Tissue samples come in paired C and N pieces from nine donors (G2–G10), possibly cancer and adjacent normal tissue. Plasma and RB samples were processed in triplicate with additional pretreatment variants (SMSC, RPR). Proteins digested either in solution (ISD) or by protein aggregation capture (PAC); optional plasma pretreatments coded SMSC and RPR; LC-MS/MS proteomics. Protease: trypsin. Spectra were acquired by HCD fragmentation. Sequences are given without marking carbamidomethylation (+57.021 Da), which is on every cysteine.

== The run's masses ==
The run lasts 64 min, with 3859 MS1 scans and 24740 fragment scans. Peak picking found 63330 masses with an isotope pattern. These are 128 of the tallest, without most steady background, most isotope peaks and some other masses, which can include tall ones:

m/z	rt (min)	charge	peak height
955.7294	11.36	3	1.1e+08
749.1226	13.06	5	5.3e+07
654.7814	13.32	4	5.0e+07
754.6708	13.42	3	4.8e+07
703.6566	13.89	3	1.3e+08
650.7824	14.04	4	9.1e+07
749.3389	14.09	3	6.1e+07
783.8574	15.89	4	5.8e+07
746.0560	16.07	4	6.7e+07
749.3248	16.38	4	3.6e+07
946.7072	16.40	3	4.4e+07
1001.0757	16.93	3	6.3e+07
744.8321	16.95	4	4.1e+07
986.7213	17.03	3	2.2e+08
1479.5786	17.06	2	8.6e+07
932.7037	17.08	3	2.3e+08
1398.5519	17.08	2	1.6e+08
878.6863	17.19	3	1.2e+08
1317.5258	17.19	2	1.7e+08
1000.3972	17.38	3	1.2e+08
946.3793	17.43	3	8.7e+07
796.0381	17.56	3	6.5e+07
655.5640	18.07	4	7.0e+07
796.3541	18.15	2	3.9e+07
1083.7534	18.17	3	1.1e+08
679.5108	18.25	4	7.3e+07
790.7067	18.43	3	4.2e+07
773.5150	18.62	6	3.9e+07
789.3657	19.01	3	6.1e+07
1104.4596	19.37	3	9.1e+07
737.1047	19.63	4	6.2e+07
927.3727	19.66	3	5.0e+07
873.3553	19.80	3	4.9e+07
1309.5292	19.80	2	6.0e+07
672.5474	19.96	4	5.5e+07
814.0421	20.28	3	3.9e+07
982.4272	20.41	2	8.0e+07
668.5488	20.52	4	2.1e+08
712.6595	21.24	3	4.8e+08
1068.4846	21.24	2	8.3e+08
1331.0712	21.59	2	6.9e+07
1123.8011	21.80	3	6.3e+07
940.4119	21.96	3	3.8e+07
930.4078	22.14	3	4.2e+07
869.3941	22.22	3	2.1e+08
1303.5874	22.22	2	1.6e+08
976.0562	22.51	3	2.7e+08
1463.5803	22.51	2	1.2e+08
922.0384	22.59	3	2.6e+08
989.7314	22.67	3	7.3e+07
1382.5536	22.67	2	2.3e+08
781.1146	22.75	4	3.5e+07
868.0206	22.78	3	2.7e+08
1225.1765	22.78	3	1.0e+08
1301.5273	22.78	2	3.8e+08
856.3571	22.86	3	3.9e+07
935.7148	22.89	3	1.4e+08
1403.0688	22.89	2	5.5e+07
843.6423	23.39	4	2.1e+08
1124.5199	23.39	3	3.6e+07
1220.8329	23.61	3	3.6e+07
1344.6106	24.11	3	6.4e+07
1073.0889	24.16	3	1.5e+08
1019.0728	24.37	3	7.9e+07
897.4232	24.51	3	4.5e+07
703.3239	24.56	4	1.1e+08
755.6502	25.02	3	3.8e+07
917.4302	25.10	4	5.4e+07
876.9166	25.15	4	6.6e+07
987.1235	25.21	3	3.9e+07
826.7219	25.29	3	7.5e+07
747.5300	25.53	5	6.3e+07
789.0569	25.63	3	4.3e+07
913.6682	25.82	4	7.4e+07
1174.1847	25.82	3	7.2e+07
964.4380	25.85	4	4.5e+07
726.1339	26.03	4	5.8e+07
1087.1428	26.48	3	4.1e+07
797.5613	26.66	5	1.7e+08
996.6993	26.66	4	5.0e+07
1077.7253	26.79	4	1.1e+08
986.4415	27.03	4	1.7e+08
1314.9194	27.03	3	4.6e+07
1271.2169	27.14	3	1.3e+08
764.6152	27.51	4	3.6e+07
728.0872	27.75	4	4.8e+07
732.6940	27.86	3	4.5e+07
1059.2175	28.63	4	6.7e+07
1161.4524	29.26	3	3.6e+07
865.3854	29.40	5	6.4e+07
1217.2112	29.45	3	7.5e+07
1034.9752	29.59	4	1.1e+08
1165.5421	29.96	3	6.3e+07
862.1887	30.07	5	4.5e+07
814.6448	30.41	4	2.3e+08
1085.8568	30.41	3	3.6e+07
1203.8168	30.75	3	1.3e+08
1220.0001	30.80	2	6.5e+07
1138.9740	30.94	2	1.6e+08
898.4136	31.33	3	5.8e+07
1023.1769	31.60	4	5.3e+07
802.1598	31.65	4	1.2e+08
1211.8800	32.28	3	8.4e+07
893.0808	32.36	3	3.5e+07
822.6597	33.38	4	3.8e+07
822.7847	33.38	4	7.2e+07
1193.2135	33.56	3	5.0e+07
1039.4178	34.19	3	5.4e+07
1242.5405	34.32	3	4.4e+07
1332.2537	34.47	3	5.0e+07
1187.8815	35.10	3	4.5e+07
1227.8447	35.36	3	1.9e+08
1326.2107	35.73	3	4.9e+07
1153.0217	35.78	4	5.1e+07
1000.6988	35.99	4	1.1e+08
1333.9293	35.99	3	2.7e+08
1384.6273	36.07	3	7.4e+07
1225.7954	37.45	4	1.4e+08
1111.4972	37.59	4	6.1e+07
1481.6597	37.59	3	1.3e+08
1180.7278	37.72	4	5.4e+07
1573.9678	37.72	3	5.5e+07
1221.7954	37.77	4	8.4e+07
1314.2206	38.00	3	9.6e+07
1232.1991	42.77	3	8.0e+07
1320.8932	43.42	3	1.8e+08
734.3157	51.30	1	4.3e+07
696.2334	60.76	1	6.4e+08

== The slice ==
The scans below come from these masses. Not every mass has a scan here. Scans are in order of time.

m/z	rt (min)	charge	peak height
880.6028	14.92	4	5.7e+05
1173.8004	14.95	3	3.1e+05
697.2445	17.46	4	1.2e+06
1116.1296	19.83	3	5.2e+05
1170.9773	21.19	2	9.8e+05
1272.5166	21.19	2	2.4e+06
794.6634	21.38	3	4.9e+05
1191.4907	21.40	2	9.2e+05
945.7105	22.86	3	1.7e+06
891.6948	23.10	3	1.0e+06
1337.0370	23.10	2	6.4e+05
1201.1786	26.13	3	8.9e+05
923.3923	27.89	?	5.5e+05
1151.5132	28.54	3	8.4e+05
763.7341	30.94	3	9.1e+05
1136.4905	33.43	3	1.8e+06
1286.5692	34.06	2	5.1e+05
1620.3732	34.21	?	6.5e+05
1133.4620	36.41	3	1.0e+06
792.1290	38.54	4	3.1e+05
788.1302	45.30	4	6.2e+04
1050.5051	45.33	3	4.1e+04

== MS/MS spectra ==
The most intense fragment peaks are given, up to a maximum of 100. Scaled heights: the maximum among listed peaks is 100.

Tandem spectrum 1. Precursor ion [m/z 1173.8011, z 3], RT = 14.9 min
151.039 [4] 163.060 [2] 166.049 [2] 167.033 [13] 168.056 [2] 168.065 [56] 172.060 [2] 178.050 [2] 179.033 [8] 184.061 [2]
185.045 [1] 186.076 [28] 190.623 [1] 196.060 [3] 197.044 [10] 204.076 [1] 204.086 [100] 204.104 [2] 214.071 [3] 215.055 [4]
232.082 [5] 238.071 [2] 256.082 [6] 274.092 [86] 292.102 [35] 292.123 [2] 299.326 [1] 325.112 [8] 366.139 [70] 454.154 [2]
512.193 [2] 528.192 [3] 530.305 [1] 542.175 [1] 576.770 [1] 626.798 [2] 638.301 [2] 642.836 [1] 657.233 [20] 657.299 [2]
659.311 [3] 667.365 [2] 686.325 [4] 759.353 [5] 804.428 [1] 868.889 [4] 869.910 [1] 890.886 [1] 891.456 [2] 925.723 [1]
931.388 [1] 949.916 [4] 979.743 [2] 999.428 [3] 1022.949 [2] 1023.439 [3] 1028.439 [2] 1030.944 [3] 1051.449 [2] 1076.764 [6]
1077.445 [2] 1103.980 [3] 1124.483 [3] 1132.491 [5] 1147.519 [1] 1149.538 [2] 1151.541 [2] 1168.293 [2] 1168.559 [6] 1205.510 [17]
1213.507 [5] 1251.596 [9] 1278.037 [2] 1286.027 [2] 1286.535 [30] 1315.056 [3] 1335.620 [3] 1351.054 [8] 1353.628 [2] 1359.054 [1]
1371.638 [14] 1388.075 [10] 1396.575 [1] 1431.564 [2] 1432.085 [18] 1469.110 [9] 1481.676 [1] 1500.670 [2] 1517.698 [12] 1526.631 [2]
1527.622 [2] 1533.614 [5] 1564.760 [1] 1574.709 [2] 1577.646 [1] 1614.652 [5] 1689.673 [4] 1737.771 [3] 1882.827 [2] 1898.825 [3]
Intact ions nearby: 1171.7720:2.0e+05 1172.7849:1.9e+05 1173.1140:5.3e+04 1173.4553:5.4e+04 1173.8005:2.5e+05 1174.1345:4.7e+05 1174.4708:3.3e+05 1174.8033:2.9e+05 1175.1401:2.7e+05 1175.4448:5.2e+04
Peptide matches:
1. N(+2350.83)YSHHQLNR, probability 0.90
Identified fragments: 168.065 -> HexNAc-2H2O, 186.076 -> HexNAc-H2O, 204.086 -> HexNAc, 274.092 -> NeuAc-H2O, 292.102 -> NeuAc, 366.139 -> HexHexNAc, 512.193 -> HexHexNAcFuc, 528.192 -> Hex2HexNAc, 530.305 -> y4, 657.233 -> HexHexNAcNeuAc, 667.365 -> y5, 686.325 -> Y1^2+, 759.353 -> Y1+Fuc^2+, 804.428 -> y6, 868.889 -> Y3^2+, 891.456 -> y7, 949.916 -> Y4^2+, 1030.944 -> Y5^2+, 1168.559 -> Y0, 1371.638 -> Y1, 1517.698 -> Y1+Fuc, 1574.709 -> Y2, 1898.825 -> Y4

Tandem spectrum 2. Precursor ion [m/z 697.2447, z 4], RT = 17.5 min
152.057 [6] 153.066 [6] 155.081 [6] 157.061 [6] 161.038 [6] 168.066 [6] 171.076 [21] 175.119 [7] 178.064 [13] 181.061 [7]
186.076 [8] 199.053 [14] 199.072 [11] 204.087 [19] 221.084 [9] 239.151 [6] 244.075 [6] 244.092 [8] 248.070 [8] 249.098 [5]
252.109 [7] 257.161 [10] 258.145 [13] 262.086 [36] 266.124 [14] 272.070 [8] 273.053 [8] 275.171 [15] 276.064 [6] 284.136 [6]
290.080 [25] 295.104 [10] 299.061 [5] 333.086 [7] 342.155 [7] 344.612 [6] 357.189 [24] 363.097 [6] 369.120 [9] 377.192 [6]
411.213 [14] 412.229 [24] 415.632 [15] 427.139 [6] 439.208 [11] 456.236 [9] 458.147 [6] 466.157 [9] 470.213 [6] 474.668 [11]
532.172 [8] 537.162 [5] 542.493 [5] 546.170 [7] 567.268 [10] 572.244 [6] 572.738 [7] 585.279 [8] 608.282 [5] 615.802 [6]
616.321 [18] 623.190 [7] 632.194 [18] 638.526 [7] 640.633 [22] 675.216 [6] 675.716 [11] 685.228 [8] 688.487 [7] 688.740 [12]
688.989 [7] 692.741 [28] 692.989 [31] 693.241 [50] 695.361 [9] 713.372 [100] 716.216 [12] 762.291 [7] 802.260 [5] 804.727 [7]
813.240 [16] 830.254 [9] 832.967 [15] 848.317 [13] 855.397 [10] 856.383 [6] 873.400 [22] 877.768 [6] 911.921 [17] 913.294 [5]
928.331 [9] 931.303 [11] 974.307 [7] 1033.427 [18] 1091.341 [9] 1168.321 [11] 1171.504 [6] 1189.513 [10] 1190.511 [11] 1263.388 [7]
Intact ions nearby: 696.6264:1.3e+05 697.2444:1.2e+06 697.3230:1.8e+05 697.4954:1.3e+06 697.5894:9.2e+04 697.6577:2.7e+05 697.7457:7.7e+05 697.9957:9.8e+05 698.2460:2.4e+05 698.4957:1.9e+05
Peptide matches:
1. CECEHNTCGDSCDQCCPGFHQK, probability 0.99
Identified fragments: 155.081 -> int. PG, 244.092 -> int. DQ, 248.070 -> int. SC, 252.109 -> int. HN, 257.161 -> y2-H2O, 258.145 -> y2-NH3, 262.086 -> a2, 266.124 -> int. HQ, 272.070 -> b2-H2O, 275.171 -> y2, 276.064 -> int. CD, 290.080 -> b2, 333.086 -> int. CGD, 342.155 -> int. GFH, 357.189 -> y6^2+, 363.097 -> int. DSC, 412.229 -> y3, 415.632 -> b6^2+, 427.139 -> int. CEH, 439.208 -> int. PGFH, 466.157 -> b7^2+, 470.213 -> int. GFHQ, 537.162 -> b8-H2O^2+, 546.170 -> b8^2+, 567.268 -> int. PGFHQ, 572.738 -> y9-NH3^2+, 616.321 -> y5, 623.190 -> b10-H2O^2+, 632.194 -> b10^2+, 675.716 -> b11^2+, 692.741 -> parent-H2O^4+, 692.989 -> parent-NH3^4+, 693.241 -> parent-NH3^4+ iso1, 713.372 -> y6, 716.216 -> b5, 762.291 -> y12^2+, 802.260 -> a6, 804.727 -> b13-NH3^2+, 813.240 -> b13^2+, 830.254 -> b6, 832.967 -> y20^3+, 848.317 -> y14^2+, 856.383 -> y7-NH3, 873.400 -> y7, 913.294 -> b7-H2O, 928.331 -> y15^2+, 931.303 -> b7, 1033.427 -> y8, 1091.341 -> b8, 1263.388 -> b10

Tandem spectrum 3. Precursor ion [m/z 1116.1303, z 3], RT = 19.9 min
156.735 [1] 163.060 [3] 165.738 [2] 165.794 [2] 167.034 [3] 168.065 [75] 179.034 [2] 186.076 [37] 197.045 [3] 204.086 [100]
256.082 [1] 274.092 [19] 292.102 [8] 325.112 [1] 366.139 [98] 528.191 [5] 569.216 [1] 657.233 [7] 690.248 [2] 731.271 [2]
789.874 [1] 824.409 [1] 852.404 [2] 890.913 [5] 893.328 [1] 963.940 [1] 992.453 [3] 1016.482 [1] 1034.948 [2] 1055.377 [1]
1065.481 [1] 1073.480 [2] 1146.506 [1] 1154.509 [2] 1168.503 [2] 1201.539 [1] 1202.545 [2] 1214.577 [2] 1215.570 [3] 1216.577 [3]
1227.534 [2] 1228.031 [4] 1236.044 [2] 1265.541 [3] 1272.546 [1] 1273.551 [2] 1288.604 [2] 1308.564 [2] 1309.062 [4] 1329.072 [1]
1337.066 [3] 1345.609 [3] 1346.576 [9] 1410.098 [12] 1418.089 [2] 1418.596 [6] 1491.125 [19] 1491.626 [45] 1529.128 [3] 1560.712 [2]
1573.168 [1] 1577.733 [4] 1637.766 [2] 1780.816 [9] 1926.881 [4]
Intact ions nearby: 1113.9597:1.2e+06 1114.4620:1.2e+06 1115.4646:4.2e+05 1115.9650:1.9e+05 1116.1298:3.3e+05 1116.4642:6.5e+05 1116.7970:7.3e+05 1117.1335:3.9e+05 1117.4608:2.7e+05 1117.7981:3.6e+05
Peptide matches: no peptide assigned

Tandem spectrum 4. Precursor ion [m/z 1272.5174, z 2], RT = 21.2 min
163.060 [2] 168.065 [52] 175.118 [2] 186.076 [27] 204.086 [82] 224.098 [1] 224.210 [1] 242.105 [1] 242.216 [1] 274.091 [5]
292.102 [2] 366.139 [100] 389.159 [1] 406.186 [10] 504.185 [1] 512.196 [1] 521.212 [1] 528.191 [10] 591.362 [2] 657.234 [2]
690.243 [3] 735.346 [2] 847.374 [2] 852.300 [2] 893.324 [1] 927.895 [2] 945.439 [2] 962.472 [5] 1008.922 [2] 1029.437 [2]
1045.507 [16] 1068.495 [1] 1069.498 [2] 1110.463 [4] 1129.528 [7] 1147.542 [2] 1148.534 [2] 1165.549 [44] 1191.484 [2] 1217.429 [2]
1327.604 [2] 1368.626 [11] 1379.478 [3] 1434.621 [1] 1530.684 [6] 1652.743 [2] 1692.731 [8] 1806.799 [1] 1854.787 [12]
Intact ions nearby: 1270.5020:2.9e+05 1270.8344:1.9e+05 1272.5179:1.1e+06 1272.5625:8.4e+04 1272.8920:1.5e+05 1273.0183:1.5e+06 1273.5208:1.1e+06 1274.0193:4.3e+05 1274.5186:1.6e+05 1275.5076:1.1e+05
Peptide matches:
1. NITLDCAR with an N-glycan of about 1582 Da, composition not settled, probability 0.90
Identified fragments: 168.065 -> HexNAc-2H2O, 175.118 -> y1, 186.076 -> HexNAc-H2O, 204.086 -> HexNAc, 366.139 -> HexHexNAc, 389.159 -> y3-NH3, 406.186 -> y3, 504.185 -> y4-NH3, 521.212 -> y4, 528.191 -> Hex2HexNAc, 735.346 -> y6, 927.895 -> Y5^2+, 962.472 -> Y0, 1165.549 -> Y1, 1368.626 -> Y2, 1530.684 -> Y3, 1692.731 -> Y4, 1854.787 -> Y5

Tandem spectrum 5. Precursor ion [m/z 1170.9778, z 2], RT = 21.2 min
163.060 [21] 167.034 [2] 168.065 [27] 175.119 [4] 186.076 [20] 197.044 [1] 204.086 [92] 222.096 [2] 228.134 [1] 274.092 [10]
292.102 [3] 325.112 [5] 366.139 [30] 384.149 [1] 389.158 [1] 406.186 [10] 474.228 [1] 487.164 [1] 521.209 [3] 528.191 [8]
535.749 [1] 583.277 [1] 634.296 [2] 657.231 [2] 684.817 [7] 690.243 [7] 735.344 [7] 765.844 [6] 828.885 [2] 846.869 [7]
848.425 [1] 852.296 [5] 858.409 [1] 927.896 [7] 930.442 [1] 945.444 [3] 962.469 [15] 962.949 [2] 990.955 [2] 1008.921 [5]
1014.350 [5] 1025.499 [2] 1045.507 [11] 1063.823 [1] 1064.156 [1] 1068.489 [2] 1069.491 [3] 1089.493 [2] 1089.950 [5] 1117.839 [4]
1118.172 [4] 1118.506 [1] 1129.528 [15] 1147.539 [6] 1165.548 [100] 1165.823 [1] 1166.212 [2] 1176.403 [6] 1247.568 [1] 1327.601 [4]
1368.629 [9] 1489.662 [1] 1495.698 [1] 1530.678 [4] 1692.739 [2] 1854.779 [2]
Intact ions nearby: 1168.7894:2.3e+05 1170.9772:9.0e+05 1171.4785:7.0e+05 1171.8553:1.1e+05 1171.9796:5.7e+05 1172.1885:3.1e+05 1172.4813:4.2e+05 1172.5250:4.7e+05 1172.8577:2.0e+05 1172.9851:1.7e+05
Peptide matches:
1. NITLDCAR with an N-glycan of about 1378 Da, composition not settled, probability 0.90
Identified fragments: 168.065 -> HexNAc-2H2O, 175.119 -> y1, 186.076 -> HexNAc-H2O, 204.086 -> HexNAc, 228.134 -> b2, 366.139 -> HexHexNAc, 389.158 -> y3-NH3, 406.186 -> y3, 521.209 -> y4, 528.191 -> Hex2HexNAc, 583.277 -> Y1^2+, 634.296 -> y5, 684.817 -> Y2^2+, 735.344 -> y6, 765.844 -> Y3^2+, 846.869 -> Y4^2+, 848.425 -> y7, 927.896 -> Y5^2+, 962.469 -> Y0, 1165.548 -> Y1, 1368.629 -> Y2, 1530.678 -> Y3, 1692.739 -> Y4, 1854.779 -> Y5

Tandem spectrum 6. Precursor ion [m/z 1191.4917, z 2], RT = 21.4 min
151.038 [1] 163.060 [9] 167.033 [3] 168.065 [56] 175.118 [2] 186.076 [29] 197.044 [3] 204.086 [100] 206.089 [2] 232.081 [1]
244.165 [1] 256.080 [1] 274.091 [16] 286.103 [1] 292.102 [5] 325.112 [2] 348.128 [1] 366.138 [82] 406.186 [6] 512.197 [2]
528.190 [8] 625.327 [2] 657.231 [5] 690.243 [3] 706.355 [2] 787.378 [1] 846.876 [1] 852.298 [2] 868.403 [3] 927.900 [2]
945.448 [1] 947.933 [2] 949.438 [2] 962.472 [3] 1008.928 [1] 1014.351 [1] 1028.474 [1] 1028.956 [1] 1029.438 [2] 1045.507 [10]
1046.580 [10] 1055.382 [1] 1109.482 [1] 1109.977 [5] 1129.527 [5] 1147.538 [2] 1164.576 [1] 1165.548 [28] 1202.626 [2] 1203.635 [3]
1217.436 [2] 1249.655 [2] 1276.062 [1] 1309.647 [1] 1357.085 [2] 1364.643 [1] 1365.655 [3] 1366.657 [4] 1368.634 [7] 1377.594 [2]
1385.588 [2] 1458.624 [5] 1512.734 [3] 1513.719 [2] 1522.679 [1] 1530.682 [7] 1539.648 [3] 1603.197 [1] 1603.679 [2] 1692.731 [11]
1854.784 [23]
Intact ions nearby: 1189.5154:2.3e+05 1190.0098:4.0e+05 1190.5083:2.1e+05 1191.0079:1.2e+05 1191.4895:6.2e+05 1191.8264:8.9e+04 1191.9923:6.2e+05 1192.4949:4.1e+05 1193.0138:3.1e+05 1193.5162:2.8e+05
Peptide matches:
1. NITLDCAR carrying about 1420 Da of N-glycan of unsettled composition, probability 0.90
Identified fragments: 168.065 -> HexNAc-2H2O, 175.118 -> y1, 186.076 -> HexNAc-H2O, 204.086 -> HexNAc, 366.138 -> HexHexNAc, 406.186 -> y3, 528.190 -> Hex2HexNAc, 846.876 -> Y4^2+, 927.900 -> Y5^2+, 962.472 -> Y0, 1165.548 -> Y1, 1368.634 -> Y2, 1530.682 -> Y3, 1692.731 -> Y4, 1854.784 -> Y5

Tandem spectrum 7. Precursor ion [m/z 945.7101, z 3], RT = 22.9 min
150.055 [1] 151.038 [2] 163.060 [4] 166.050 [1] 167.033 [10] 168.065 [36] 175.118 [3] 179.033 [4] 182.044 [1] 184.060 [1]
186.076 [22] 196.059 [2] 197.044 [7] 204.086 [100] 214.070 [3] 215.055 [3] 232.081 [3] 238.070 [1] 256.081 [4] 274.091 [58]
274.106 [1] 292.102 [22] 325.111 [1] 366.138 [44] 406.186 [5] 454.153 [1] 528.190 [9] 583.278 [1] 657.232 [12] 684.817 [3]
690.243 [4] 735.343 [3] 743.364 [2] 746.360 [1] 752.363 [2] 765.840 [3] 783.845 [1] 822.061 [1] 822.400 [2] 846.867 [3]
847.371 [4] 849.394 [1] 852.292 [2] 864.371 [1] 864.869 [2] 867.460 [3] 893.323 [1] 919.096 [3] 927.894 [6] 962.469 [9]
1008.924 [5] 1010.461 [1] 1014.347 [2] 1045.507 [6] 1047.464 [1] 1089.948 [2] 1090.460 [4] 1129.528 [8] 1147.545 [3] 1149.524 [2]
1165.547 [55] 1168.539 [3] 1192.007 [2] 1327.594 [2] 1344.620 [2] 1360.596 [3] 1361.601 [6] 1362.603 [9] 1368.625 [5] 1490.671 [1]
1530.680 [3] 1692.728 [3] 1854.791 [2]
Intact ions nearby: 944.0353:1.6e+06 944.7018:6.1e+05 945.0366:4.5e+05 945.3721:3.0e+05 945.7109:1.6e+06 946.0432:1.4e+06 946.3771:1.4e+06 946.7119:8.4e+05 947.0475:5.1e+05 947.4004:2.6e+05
Peptide matches:
1. N(+1872.65)ITLDCAR, probability 0.90
Identified fragments: 168.065 -> HexNAc-2H2O, 175.118 -> y1, 186.076 -> HexNAc-H2O, 204.086 -> HexNAc, 274.091 -> NeuAc-H2O, 292.102 -> NeuAc, 366.138 -> HexHexNAc, 406.186 -> y3, 528.190 -> Hex2HexNAc, 583.278 -> Y1^2+, 657.232 -> HexHexNAcNeuAc, 684.817 -> Y2^2+, 735.343 -> y6, 765.840 -> Y3^2+, 846.867 -> Y4^2+, 847.371 -> Y4^2+ iso1, 927.894 -> Y5^2+, 962.469 -> Y0, 1165.547 -> Y1, 1368.625 -> Y2, 1530.680 -> Y3, 1692.728 -> Y4, 1854.791 -> Y5

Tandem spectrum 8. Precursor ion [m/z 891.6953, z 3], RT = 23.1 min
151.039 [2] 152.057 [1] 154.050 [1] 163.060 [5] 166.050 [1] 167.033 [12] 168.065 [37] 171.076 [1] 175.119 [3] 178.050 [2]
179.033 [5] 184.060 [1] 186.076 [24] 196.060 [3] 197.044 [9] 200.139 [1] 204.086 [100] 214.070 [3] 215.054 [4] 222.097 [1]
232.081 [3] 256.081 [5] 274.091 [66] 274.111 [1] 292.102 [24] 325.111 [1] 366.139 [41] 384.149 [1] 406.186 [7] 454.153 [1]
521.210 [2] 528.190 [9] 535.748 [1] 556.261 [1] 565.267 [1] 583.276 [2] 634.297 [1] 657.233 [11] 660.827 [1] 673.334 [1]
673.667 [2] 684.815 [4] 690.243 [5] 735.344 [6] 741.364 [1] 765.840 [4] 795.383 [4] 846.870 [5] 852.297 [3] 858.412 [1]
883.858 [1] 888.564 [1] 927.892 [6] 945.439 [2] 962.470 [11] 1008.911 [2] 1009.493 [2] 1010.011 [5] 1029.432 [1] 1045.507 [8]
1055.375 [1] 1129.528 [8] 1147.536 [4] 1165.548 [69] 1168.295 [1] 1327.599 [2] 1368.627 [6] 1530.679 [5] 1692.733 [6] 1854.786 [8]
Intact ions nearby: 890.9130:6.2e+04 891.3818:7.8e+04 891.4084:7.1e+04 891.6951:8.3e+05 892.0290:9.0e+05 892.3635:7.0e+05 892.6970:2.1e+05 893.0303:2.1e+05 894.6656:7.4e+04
Peptide matches:
1. N(+1710.60)ITLDCAR, probability 0.90
Identified fragments: 168.065 -> HexNAc-2H2O, 175.119 -> y1, 186.076 -> HexNAc-H2O, 200.139 -> a2, 204.086 -> HexNAc, 274.091 -> NeuAc-H2O, 292.102 -> NeuAc, 366.139 -> HexHexNAc, 406.186 -> y3, 521.210 -> y4, 528.190 -> Hex2HexNAc, 583.276 -> Y1^2+, 634.297 -> y5, 657.233 -> HexHexNAcNeuAc, 684.815 -> Y2^2+, 735.344 -> y6, 765.840 -> Y3^2+, 846.870 -> Y4^2+, 927.892 -> Y5^2+, 962.470 -> Y0, 1165.548 -> Y1, 1368.627 -> Y2, 1530.679 -> Y3, 1692.733 -> Y4, 1854.786 -> Y5

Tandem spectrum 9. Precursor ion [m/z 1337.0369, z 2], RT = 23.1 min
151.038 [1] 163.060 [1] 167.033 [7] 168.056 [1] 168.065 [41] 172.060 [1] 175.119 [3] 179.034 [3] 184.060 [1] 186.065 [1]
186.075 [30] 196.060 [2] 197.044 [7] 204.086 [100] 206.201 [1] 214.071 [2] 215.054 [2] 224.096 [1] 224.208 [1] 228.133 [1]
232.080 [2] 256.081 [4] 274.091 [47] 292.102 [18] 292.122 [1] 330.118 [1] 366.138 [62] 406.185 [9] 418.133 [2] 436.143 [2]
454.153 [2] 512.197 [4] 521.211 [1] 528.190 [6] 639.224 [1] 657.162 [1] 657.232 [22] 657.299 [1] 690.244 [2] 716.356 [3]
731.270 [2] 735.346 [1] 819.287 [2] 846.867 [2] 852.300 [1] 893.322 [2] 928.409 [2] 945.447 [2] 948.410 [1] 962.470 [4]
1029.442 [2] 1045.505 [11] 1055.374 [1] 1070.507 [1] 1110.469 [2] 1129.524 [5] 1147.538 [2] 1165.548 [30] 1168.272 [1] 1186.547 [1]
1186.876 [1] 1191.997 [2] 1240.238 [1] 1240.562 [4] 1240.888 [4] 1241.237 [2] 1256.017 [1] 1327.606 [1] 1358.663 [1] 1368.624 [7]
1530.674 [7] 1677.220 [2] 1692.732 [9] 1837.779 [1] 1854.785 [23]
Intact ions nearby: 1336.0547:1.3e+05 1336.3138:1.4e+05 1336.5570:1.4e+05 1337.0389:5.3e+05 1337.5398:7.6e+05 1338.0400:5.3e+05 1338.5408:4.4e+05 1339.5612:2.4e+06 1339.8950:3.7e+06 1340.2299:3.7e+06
Peptide matches:
1. NITLDCAR plus an N-glycan near 1711 Da; its composition is open, probability 0.90
Identified fragments: 168.065 -> HexNAc-2H2O, 175.119 -> y1, 186.075 -> HexNAc-H2O, 204.086 -> HexNAc, 228.133 -> b2, 274.091 -> NeuAc-H2O, 292.102 -> NeuAc, 366.138 -> HexHexNAc, 406.185 -> y3, 521.211 -> y4, 528.190 -> Hex2HexNAc, 657.232 -> HexHexNAcNeuAc, 735.346 -> y6, 846.867 -> Y4^2+, 962.470 -> Y0, 1165.548 -> Y1, 1368.624 -> Y2, 1530.674 -> Y3, 1692.732 -> Y4, 1854.785 -> Y5

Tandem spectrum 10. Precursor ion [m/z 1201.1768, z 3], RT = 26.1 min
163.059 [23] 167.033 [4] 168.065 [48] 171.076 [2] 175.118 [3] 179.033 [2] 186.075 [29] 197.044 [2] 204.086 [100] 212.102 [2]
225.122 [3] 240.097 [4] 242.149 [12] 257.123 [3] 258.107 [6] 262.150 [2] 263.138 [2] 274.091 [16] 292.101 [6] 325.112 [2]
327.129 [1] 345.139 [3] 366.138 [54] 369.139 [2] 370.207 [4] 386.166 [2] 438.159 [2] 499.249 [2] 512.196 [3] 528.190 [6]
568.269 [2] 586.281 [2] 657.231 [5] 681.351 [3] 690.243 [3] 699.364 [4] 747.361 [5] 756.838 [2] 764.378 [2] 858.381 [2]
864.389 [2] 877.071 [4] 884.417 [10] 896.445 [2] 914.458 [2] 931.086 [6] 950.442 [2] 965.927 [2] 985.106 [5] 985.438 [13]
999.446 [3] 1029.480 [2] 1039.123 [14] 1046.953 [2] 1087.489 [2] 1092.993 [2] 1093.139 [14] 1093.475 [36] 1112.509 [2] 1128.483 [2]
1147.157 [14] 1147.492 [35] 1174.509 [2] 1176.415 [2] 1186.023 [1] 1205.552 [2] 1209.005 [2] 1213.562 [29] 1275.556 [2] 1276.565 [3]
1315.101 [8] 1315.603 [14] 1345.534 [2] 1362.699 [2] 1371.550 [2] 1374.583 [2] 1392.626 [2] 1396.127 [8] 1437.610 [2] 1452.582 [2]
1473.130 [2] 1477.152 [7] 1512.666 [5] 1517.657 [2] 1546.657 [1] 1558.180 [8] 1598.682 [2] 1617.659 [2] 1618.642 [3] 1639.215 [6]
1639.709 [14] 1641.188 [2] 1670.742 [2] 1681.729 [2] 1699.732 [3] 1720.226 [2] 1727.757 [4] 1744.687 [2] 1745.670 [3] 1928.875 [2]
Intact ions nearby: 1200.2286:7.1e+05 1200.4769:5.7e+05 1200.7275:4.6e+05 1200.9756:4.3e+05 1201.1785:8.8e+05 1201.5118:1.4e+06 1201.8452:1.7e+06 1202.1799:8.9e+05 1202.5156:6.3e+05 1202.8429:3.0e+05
Peptide matches:
1. IQQESLGSAPLMGDDHPNASR plus an N-glycan near 1378 Da; its composition is open, probability 0.90
Identified fragments: 168.065 -> HexNAc-2H2O, 175.118 -> y1, 186.075 -> HexNAc-H2O, 204.086 -> HexNAc, 212.102 -> int. PN, 225.122 -> b2-NH3, 240.097 -> int. QE-H2O, 242.149 -> b2, 257.123 -> int. QQ, 258.107 -> int. QE, 262.150 -> y2, 327.129 -> int. QES-H2O, 345.139 -> int. QES, 366.138 -> HexHexNAc, 370.207 -> b3, 386.166 -> int. QQE, 499.249 -> b4, 528.190 -> Hex2HexNAc, 568.269 -> b5-H2O, 586.281 -> b5, 699.364 -> b6, 877.071 -> Y2^3+, 896.445 -> b9-H2O, 914.458 -> b9, 931.086 -> Y3^3+, 985.106 -> Y4^3+, 985.438 -> Y4^3+ iso1, 1039.123 -> Y5^3+, 1213.562 -> Y1^2+, 1315.101 -> Y2^2+, 1315.603 -> Y2^2+ iso1, 1396.127 -> Y3^2+, 1477.152 -> Y4^2+, 1558.180 -> Y5^2+

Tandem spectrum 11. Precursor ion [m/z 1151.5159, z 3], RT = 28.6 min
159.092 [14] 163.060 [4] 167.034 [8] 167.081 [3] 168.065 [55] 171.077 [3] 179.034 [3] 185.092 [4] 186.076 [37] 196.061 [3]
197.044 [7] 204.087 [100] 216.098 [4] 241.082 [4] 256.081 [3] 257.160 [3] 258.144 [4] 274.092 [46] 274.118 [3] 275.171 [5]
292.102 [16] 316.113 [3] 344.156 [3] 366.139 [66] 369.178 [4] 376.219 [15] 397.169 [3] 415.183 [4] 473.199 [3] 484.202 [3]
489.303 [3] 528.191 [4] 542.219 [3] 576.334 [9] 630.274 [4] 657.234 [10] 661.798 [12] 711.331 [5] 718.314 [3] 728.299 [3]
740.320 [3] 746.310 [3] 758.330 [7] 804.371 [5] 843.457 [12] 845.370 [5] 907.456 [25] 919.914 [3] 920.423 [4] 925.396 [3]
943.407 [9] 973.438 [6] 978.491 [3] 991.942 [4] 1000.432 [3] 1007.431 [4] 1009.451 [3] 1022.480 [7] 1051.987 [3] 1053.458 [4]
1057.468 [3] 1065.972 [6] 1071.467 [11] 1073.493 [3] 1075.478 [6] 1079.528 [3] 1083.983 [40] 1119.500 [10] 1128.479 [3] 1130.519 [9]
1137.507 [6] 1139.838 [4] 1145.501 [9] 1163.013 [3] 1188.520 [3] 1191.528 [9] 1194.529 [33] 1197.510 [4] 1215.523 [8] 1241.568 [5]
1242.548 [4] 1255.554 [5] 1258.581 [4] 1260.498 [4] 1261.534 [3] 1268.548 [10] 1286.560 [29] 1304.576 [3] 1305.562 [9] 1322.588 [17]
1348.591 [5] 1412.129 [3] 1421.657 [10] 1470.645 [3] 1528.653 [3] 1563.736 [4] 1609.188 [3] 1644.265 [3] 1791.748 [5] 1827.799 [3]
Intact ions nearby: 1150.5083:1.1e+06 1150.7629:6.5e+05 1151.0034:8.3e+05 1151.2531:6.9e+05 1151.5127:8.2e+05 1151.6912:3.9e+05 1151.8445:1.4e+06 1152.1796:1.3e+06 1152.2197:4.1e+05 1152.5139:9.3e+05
Peptide matches:
1. EEGVSQQGQGAGSAPSGSGSSWVQGDDPSM(+15.99)SLTQK, probability 0.90
Identified fragments: 159.092 -> W immonium, 167.081 -> int. PS-H2O, 185.092 -> int. PS, 216.098 -> int. SQ, 241.082 -> b2-H2O, 257.160 -> y2-H2O, 258.144 -> y2-NH3, 274.118 -> int. SW, 275.171 -> y2, 316.113 -> b3, 344.156 -> int. SQQ, 376.219 -> y3, 397.169 -> b4-H2O, 415.183 -> b4, 473.199 -> int. PSGSGS, 484.202 -> b5-H2O, 489.303 -> y4, 576.334 -> y5, 630.274 -> b6, 661.798 -> y12^2+, 711.331 -> y13^2+, 740.320 -> b7-H2O, 758.330 -> b7, 804.371 -> y14^2+, 843.457 -> y8-CH4SO, 907.456 -> y8, 919.914 -> y17^2+, 920.423 -> y17^2+ iso1, 925.396 -> b9-H2O, 943.407 -> b9, 991.942 -> y19^2+, 1000.432 -> b10, 1022.480 -> y9, 1051.987 -> y21-CH4SO^2+, 1053.458 -> b11-H2O, 1071.467 -> b11, 1075.478 -> y21-NH3^2+, 1083.983 -> y21^2+, 1119.500 -> y22^2+, 1137.507 -> y10, 1145.501 -> parent-H2O^3+, 1163.013 -> y23^2+, 1191.528 -> y24^2+, 1194.529 -> y11, 1197.510 -> b13-H2O, 1215.523 -> b13, 1255.554 -> y26^2+, 1268.548 -> b14-H2O, 1286.560 -> b14, 1304.576 -> y12-H2O, 1305.562 -> y12-NH3, 1322.588 -> y12, 1412.129 -> y29^2+, 1421.657 -> y13, 1470.645 -> b16

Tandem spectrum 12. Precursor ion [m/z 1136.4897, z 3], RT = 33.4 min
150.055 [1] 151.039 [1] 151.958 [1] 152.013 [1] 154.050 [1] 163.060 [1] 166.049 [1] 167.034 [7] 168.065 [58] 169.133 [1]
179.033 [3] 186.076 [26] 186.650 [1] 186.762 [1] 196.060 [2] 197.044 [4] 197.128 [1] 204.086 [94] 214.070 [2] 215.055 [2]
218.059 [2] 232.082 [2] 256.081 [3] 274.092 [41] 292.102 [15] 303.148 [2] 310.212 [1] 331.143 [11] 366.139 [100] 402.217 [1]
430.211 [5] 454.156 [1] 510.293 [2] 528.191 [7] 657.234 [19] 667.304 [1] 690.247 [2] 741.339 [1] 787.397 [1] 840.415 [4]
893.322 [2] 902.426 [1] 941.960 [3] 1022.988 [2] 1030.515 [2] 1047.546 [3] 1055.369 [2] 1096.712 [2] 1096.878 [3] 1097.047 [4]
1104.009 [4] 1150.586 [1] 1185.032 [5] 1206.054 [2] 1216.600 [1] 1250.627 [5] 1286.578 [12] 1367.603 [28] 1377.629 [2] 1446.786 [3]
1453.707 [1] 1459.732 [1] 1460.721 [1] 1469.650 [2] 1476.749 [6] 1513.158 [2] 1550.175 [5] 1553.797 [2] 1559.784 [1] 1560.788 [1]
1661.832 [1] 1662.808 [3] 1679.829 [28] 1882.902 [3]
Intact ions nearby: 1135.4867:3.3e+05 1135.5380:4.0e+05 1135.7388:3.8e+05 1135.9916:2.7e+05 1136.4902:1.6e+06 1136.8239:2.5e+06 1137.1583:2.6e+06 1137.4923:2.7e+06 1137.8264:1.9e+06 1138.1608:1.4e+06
Peptide matches:
1. CGLVPVLAENYNK, glycosylated (about 1931 Da of glycan, composition uncertain), probability 0.90
Identified fragments: 168.065 -> HexNAc-2H2O, 169.133 -> int. VP-CO, 186.076 -> HexNAc-H2O, 197.128 -> int. VP, 204.086 -> HexNAc, 218.059 -> b2, 303.148 -> a3, 310.212 -> int. LVP, 331.143 -> b3, 366.139 -> HexHexNAc, 402.217 -> a4, 430.211 -> b4, 510.293 -> int. PVLAE, 528.191 -> Hex2HexNAc, 667.304 -> y5, 840.415 -> Y1^2+, 941.960 -> Y2^2+, 1022.988 -> Y3^2+, 1030.515 -> y9-NH3, 1047.546 -> y9, 1104.009 -> Y4^2+, 1185.032 -> Y5^2+, 1216.600 -> b11, 1476.749 -> Y0, 1679.829 -> Y1, 1882.902 -> Y2

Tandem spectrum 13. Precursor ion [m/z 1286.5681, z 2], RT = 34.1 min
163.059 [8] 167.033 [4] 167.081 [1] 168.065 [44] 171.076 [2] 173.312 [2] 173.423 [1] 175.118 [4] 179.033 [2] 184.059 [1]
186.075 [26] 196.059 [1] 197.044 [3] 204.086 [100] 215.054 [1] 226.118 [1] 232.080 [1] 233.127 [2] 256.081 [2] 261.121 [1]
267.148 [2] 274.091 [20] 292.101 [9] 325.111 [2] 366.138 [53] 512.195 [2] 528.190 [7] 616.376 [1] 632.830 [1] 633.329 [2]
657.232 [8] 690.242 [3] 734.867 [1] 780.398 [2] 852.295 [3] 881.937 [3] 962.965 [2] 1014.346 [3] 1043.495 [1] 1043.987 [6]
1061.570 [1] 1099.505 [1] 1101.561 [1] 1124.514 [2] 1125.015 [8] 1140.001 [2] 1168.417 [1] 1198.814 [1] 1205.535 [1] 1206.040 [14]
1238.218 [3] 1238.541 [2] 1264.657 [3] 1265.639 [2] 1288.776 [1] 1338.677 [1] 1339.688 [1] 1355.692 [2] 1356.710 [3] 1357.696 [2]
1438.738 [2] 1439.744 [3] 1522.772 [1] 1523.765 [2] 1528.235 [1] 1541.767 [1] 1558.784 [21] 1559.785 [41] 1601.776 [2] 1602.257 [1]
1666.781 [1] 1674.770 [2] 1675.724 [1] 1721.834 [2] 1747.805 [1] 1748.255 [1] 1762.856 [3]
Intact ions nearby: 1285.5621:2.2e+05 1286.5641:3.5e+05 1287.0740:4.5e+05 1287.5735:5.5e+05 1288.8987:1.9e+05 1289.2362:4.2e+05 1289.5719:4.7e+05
Peptide matches:
1. FFPYANGTLGIR carrying about 1216 Da of N-glycan of unsettled composition, probability 0.90
Identified fragments: 168.065 -> HexNAc-2H2O, 175.118 -> y1, 186.075 -> HexNAc-H2O, 204.086 -> HexNAc, 233.127 -> int. PY-CO, 261.121 -> int. PY, 267.148 -> a2, 366.138 -> HexHexNAc, 528.190 -> Hex2HexNAc, 616.376 -> y6, 1043.495 -> Y4^2+, 1061.570 -> y10, 1124.514 -> Y5^2+, 1355.692 -> Y0, 1558.784 -> Y1

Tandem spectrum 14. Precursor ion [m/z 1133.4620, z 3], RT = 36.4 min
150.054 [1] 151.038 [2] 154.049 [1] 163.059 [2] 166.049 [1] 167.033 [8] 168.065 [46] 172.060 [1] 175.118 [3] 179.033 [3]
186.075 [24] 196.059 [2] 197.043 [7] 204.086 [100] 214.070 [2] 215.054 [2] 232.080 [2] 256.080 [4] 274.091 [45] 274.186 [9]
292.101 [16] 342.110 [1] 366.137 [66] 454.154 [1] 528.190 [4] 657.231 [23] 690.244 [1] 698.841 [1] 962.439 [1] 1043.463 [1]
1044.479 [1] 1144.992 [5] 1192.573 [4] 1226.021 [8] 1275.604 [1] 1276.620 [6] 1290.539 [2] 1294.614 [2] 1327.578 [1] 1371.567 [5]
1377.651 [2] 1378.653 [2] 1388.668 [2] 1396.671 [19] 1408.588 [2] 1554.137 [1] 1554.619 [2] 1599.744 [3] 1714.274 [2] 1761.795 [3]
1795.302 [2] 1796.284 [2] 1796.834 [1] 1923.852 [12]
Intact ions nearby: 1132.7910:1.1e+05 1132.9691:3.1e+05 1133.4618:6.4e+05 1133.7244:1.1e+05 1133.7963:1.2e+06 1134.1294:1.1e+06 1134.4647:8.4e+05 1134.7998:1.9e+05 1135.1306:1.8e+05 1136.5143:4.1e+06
Peptide matches:
1. TMFPN(+2204.77)LTDVR, probability 0.90
Identified fragments: 168.065 -> HexNAc-2H2O, 175.118 -> y1, 186.075 -> HexNAc-H2O, 204.086 -> HexNAc, 274.091 -> NeuAc-H2O, 274.186 -> y2, 292.101 -> NeuAc, 366.137 -> HexHexNAc, 528.190 -> Hex2HexNAc, 657.231 -> HexHexNAcNeuAc, 698.841 -> Y1^2+, 962.439 -> Y4^2+, 1043.463 -> Y5^2+, 1396.671 -> Y1, 1599.744 -> Y2, 1761.795 -> Y3, 1923.852 -> Y4

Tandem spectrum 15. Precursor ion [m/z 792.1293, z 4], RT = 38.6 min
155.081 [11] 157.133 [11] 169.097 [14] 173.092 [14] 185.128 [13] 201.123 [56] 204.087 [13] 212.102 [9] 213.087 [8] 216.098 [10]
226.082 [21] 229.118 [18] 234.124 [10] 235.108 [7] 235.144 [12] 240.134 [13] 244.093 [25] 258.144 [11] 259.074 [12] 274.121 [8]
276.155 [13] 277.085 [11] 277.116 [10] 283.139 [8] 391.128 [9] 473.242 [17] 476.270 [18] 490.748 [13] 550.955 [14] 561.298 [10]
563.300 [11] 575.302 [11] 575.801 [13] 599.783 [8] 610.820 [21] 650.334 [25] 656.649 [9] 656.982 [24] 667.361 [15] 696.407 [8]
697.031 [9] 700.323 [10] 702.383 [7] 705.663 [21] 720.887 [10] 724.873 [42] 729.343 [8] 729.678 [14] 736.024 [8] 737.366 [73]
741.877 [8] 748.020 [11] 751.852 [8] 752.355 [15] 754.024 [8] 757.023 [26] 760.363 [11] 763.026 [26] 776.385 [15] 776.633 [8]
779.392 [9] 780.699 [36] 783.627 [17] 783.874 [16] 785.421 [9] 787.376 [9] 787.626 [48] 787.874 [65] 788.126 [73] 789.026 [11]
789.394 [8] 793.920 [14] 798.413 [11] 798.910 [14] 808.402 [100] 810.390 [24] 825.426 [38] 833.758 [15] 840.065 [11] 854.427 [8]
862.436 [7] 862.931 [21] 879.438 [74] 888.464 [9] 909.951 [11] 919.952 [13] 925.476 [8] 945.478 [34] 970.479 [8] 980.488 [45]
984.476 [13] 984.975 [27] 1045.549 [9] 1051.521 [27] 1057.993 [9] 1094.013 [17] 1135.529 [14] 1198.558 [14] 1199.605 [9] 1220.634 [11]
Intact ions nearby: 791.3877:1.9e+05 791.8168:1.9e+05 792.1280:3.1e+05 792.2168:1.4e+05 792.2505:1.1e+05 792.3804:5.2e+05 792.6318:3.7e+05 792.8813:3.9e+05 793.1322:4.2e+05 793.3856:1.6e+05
Peptide matches:
1. DIKEKLCYVALDFENEM(+15.99)ATAASSSSLEK, probability 0.99
Identified fragments: 155.081 -> int. AT-H2O, 157.133 -> int. AL-CO, 173.092 -> int. AT, 185.128 -> int. AL, 201.123 -> a2, 216.098 -> int. EN-CO, 226.082 -> int. EN-H2O, 229.118 -> b2, 244.093 -> int. EN, 258.144 -> y2-H2O, 259.074 -> int. EM(+15.99)-H2O, 274.121 -> int. LC, 276.155 -> y2, 277.085 -> int. EM(+15.99), 277.116 -> int. FE, 391.128 -> int. NEM(+15.99), 476.270 -> y4, 490.748 -> y10^2+, 563.300 -> y5, 575.302 -> b9^2+, 575.801 -> b9^2+ iso1, 599.783 -> y12^2+, 610.820 -> b10^2+, 650.334 -> y6, 656.649 -> b16^3+, 667.361 -> b11^2+, 705.663 -> b17^3+, 724.873 -> b12^2+, 729.343 -> b18^3+, 729.678 -> b18^3+ iso1, 737.366 -> y7, 763.026 -> b19^3+, 787.626 -> parent-H2O^4+, 787.874 -> parent-NH3^4+, 788.126 -> parent-NH3^4+ iso1, 798.413 -> b13^2+, 798.910 -> b13^2+ iso1, 808.402 -> y8, 810.390 -> b21^3+, 862.931 -> b14^2+, 879.438 -> y9, 919.952 -> b15^2+, 980.488 -> y10, 984.476 -> b16^2+, 984.975 -> b16^2+ iso1, 1051.521 -> y11, 1057.993 -> b17^2+, 1135.529 -> b19-NH3^2+, 1198.558 -> y12, 1220.634 -> b10

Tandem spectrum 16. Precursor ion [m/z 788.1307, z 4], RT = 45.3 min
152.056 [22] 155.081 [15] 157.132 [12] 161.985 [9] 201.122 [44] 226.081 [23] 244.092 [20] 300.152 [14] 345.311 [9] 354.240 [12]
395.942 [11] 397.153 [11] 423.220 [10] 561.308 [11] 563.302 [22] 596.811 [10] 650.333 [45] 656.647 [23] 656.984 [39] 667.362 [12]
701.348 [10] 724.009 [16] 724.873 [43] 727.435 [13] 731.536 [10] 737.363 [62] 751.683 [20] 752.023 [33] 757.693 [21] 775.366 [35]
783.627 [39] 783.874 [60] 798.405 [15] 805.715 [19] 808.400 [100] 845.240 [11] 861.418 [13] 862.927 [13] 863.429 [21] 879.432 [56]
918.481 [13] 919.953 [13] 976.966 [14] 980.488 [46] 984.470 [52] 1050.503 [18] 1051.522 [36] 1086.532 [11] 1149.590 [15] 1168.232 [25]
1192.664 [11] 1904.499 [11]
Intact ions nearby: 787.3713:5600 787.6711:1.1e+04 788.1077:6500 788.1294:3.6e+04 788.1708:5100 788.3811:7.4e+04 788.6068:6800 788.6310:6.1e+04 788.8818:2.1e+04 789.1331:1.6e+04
Against scan 15, the neutral mass is about 15.99 Da lighter. Recurring here: that scan's b16^3+, y5, y6, y7, y8, y9, y10 and y11. Moved by the same mass, divided by the ion's charge: that scan's b18^3+ to 724.009, b19^3+ to 757.693.
Peptide matches:
1. DIKEKLCYVALDFENEMATAASSSSLEK, probability 0.99
Identified fragments: 201.122 -> a2, 226.081 -> int. EN-H2O, 244.092 -> int. EN, 300.152 -> int. ALD, 563.302 -> y5, 650.333 -> y6, 656.647 -> b16^3+, 656.984 -> b16^3+ iso1, 667.362 -> b11^2+, 724.009 -> b18^3+, 724.873 -> b12^2+, 727.435 -> b6, 737.363 -> y7, 757.693 -> b19^3+, 783.627 -> parent-H2O^4+, 783.874 -> parent-NH3^4+, 798.405 -> b13^2+, 808.400 -> y8, 861.418 -> y9-H2O, 862.927 -> b14^2+, 863.429 -> b14^2+ iso1, 879.432 -> y9, 919.953 -> b15^2+, 980.488 -> y10, 984.470 -> b16^2+, 1050.503 -> y20^2+, 1051.522 -> y11, 1149.590 -> b9

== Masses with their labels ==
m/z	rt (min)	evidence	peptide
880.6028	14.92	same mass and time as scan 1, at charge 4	N(+2350.83)YSHHQLNR
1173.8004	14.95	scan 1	N(+2350.83)YSHHQLNR
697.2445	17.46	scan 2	CECEHNTCGDSCDQCCPGFHQK
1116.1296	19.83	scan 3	unlabelled
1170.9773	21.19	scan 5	NITLDCAR with an N-glycan of about 1378 Da, composition not settled
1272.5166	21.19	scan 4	NITLDCAR, glycosylated (about 1582 Da of glycan, composition uncertain)
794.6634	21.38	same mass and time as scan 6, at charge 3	NITLDCAR, glycosylated (about 1420 Da of glycan, composition uncertain)
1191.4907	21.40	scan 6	NITLDCAR with an N-glycan of about 1420 Da, composition not settled
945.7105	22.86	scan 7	N(+1872.65)ITLDCAR
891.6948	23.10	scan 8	N(+1710.60)ITLDCAR
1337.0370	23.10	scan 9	NITLDCAR, glycosylated (about 1711 Da of glycan, composition uncertain)
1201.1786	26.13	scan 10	IQQESLGSAPLMGDDHPNASR carrying about 1378 Da of N-glycan of unsettled composition
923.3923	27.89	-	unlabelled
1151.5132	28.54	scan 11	EEGVSQQGQGAGSAPSGSGSSWVQGDDPSM(+15.99)SLTQK
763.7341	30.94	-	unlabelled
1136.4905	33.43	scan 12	CGLVPVLAENYNK plus an N-glycan near 1931 Da; its composition is open
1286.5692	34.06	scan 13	FFPYANGTLGIR carrying about 1216 Da of N-glycan of unsettled composition
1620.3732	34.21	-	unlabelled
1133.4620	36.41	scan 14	TMFPN(+2204.77)LTDVR
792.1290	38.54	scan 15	DIKEKLCYVALDFENEM(+15.99)ATAASSSSLEK
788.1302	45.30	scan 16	DIKEKLCYVALDFENEMATAASSSSLEK
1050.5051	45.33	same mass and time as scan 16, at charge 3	DIKEKLCYVALDFENEMATAASSSSLEK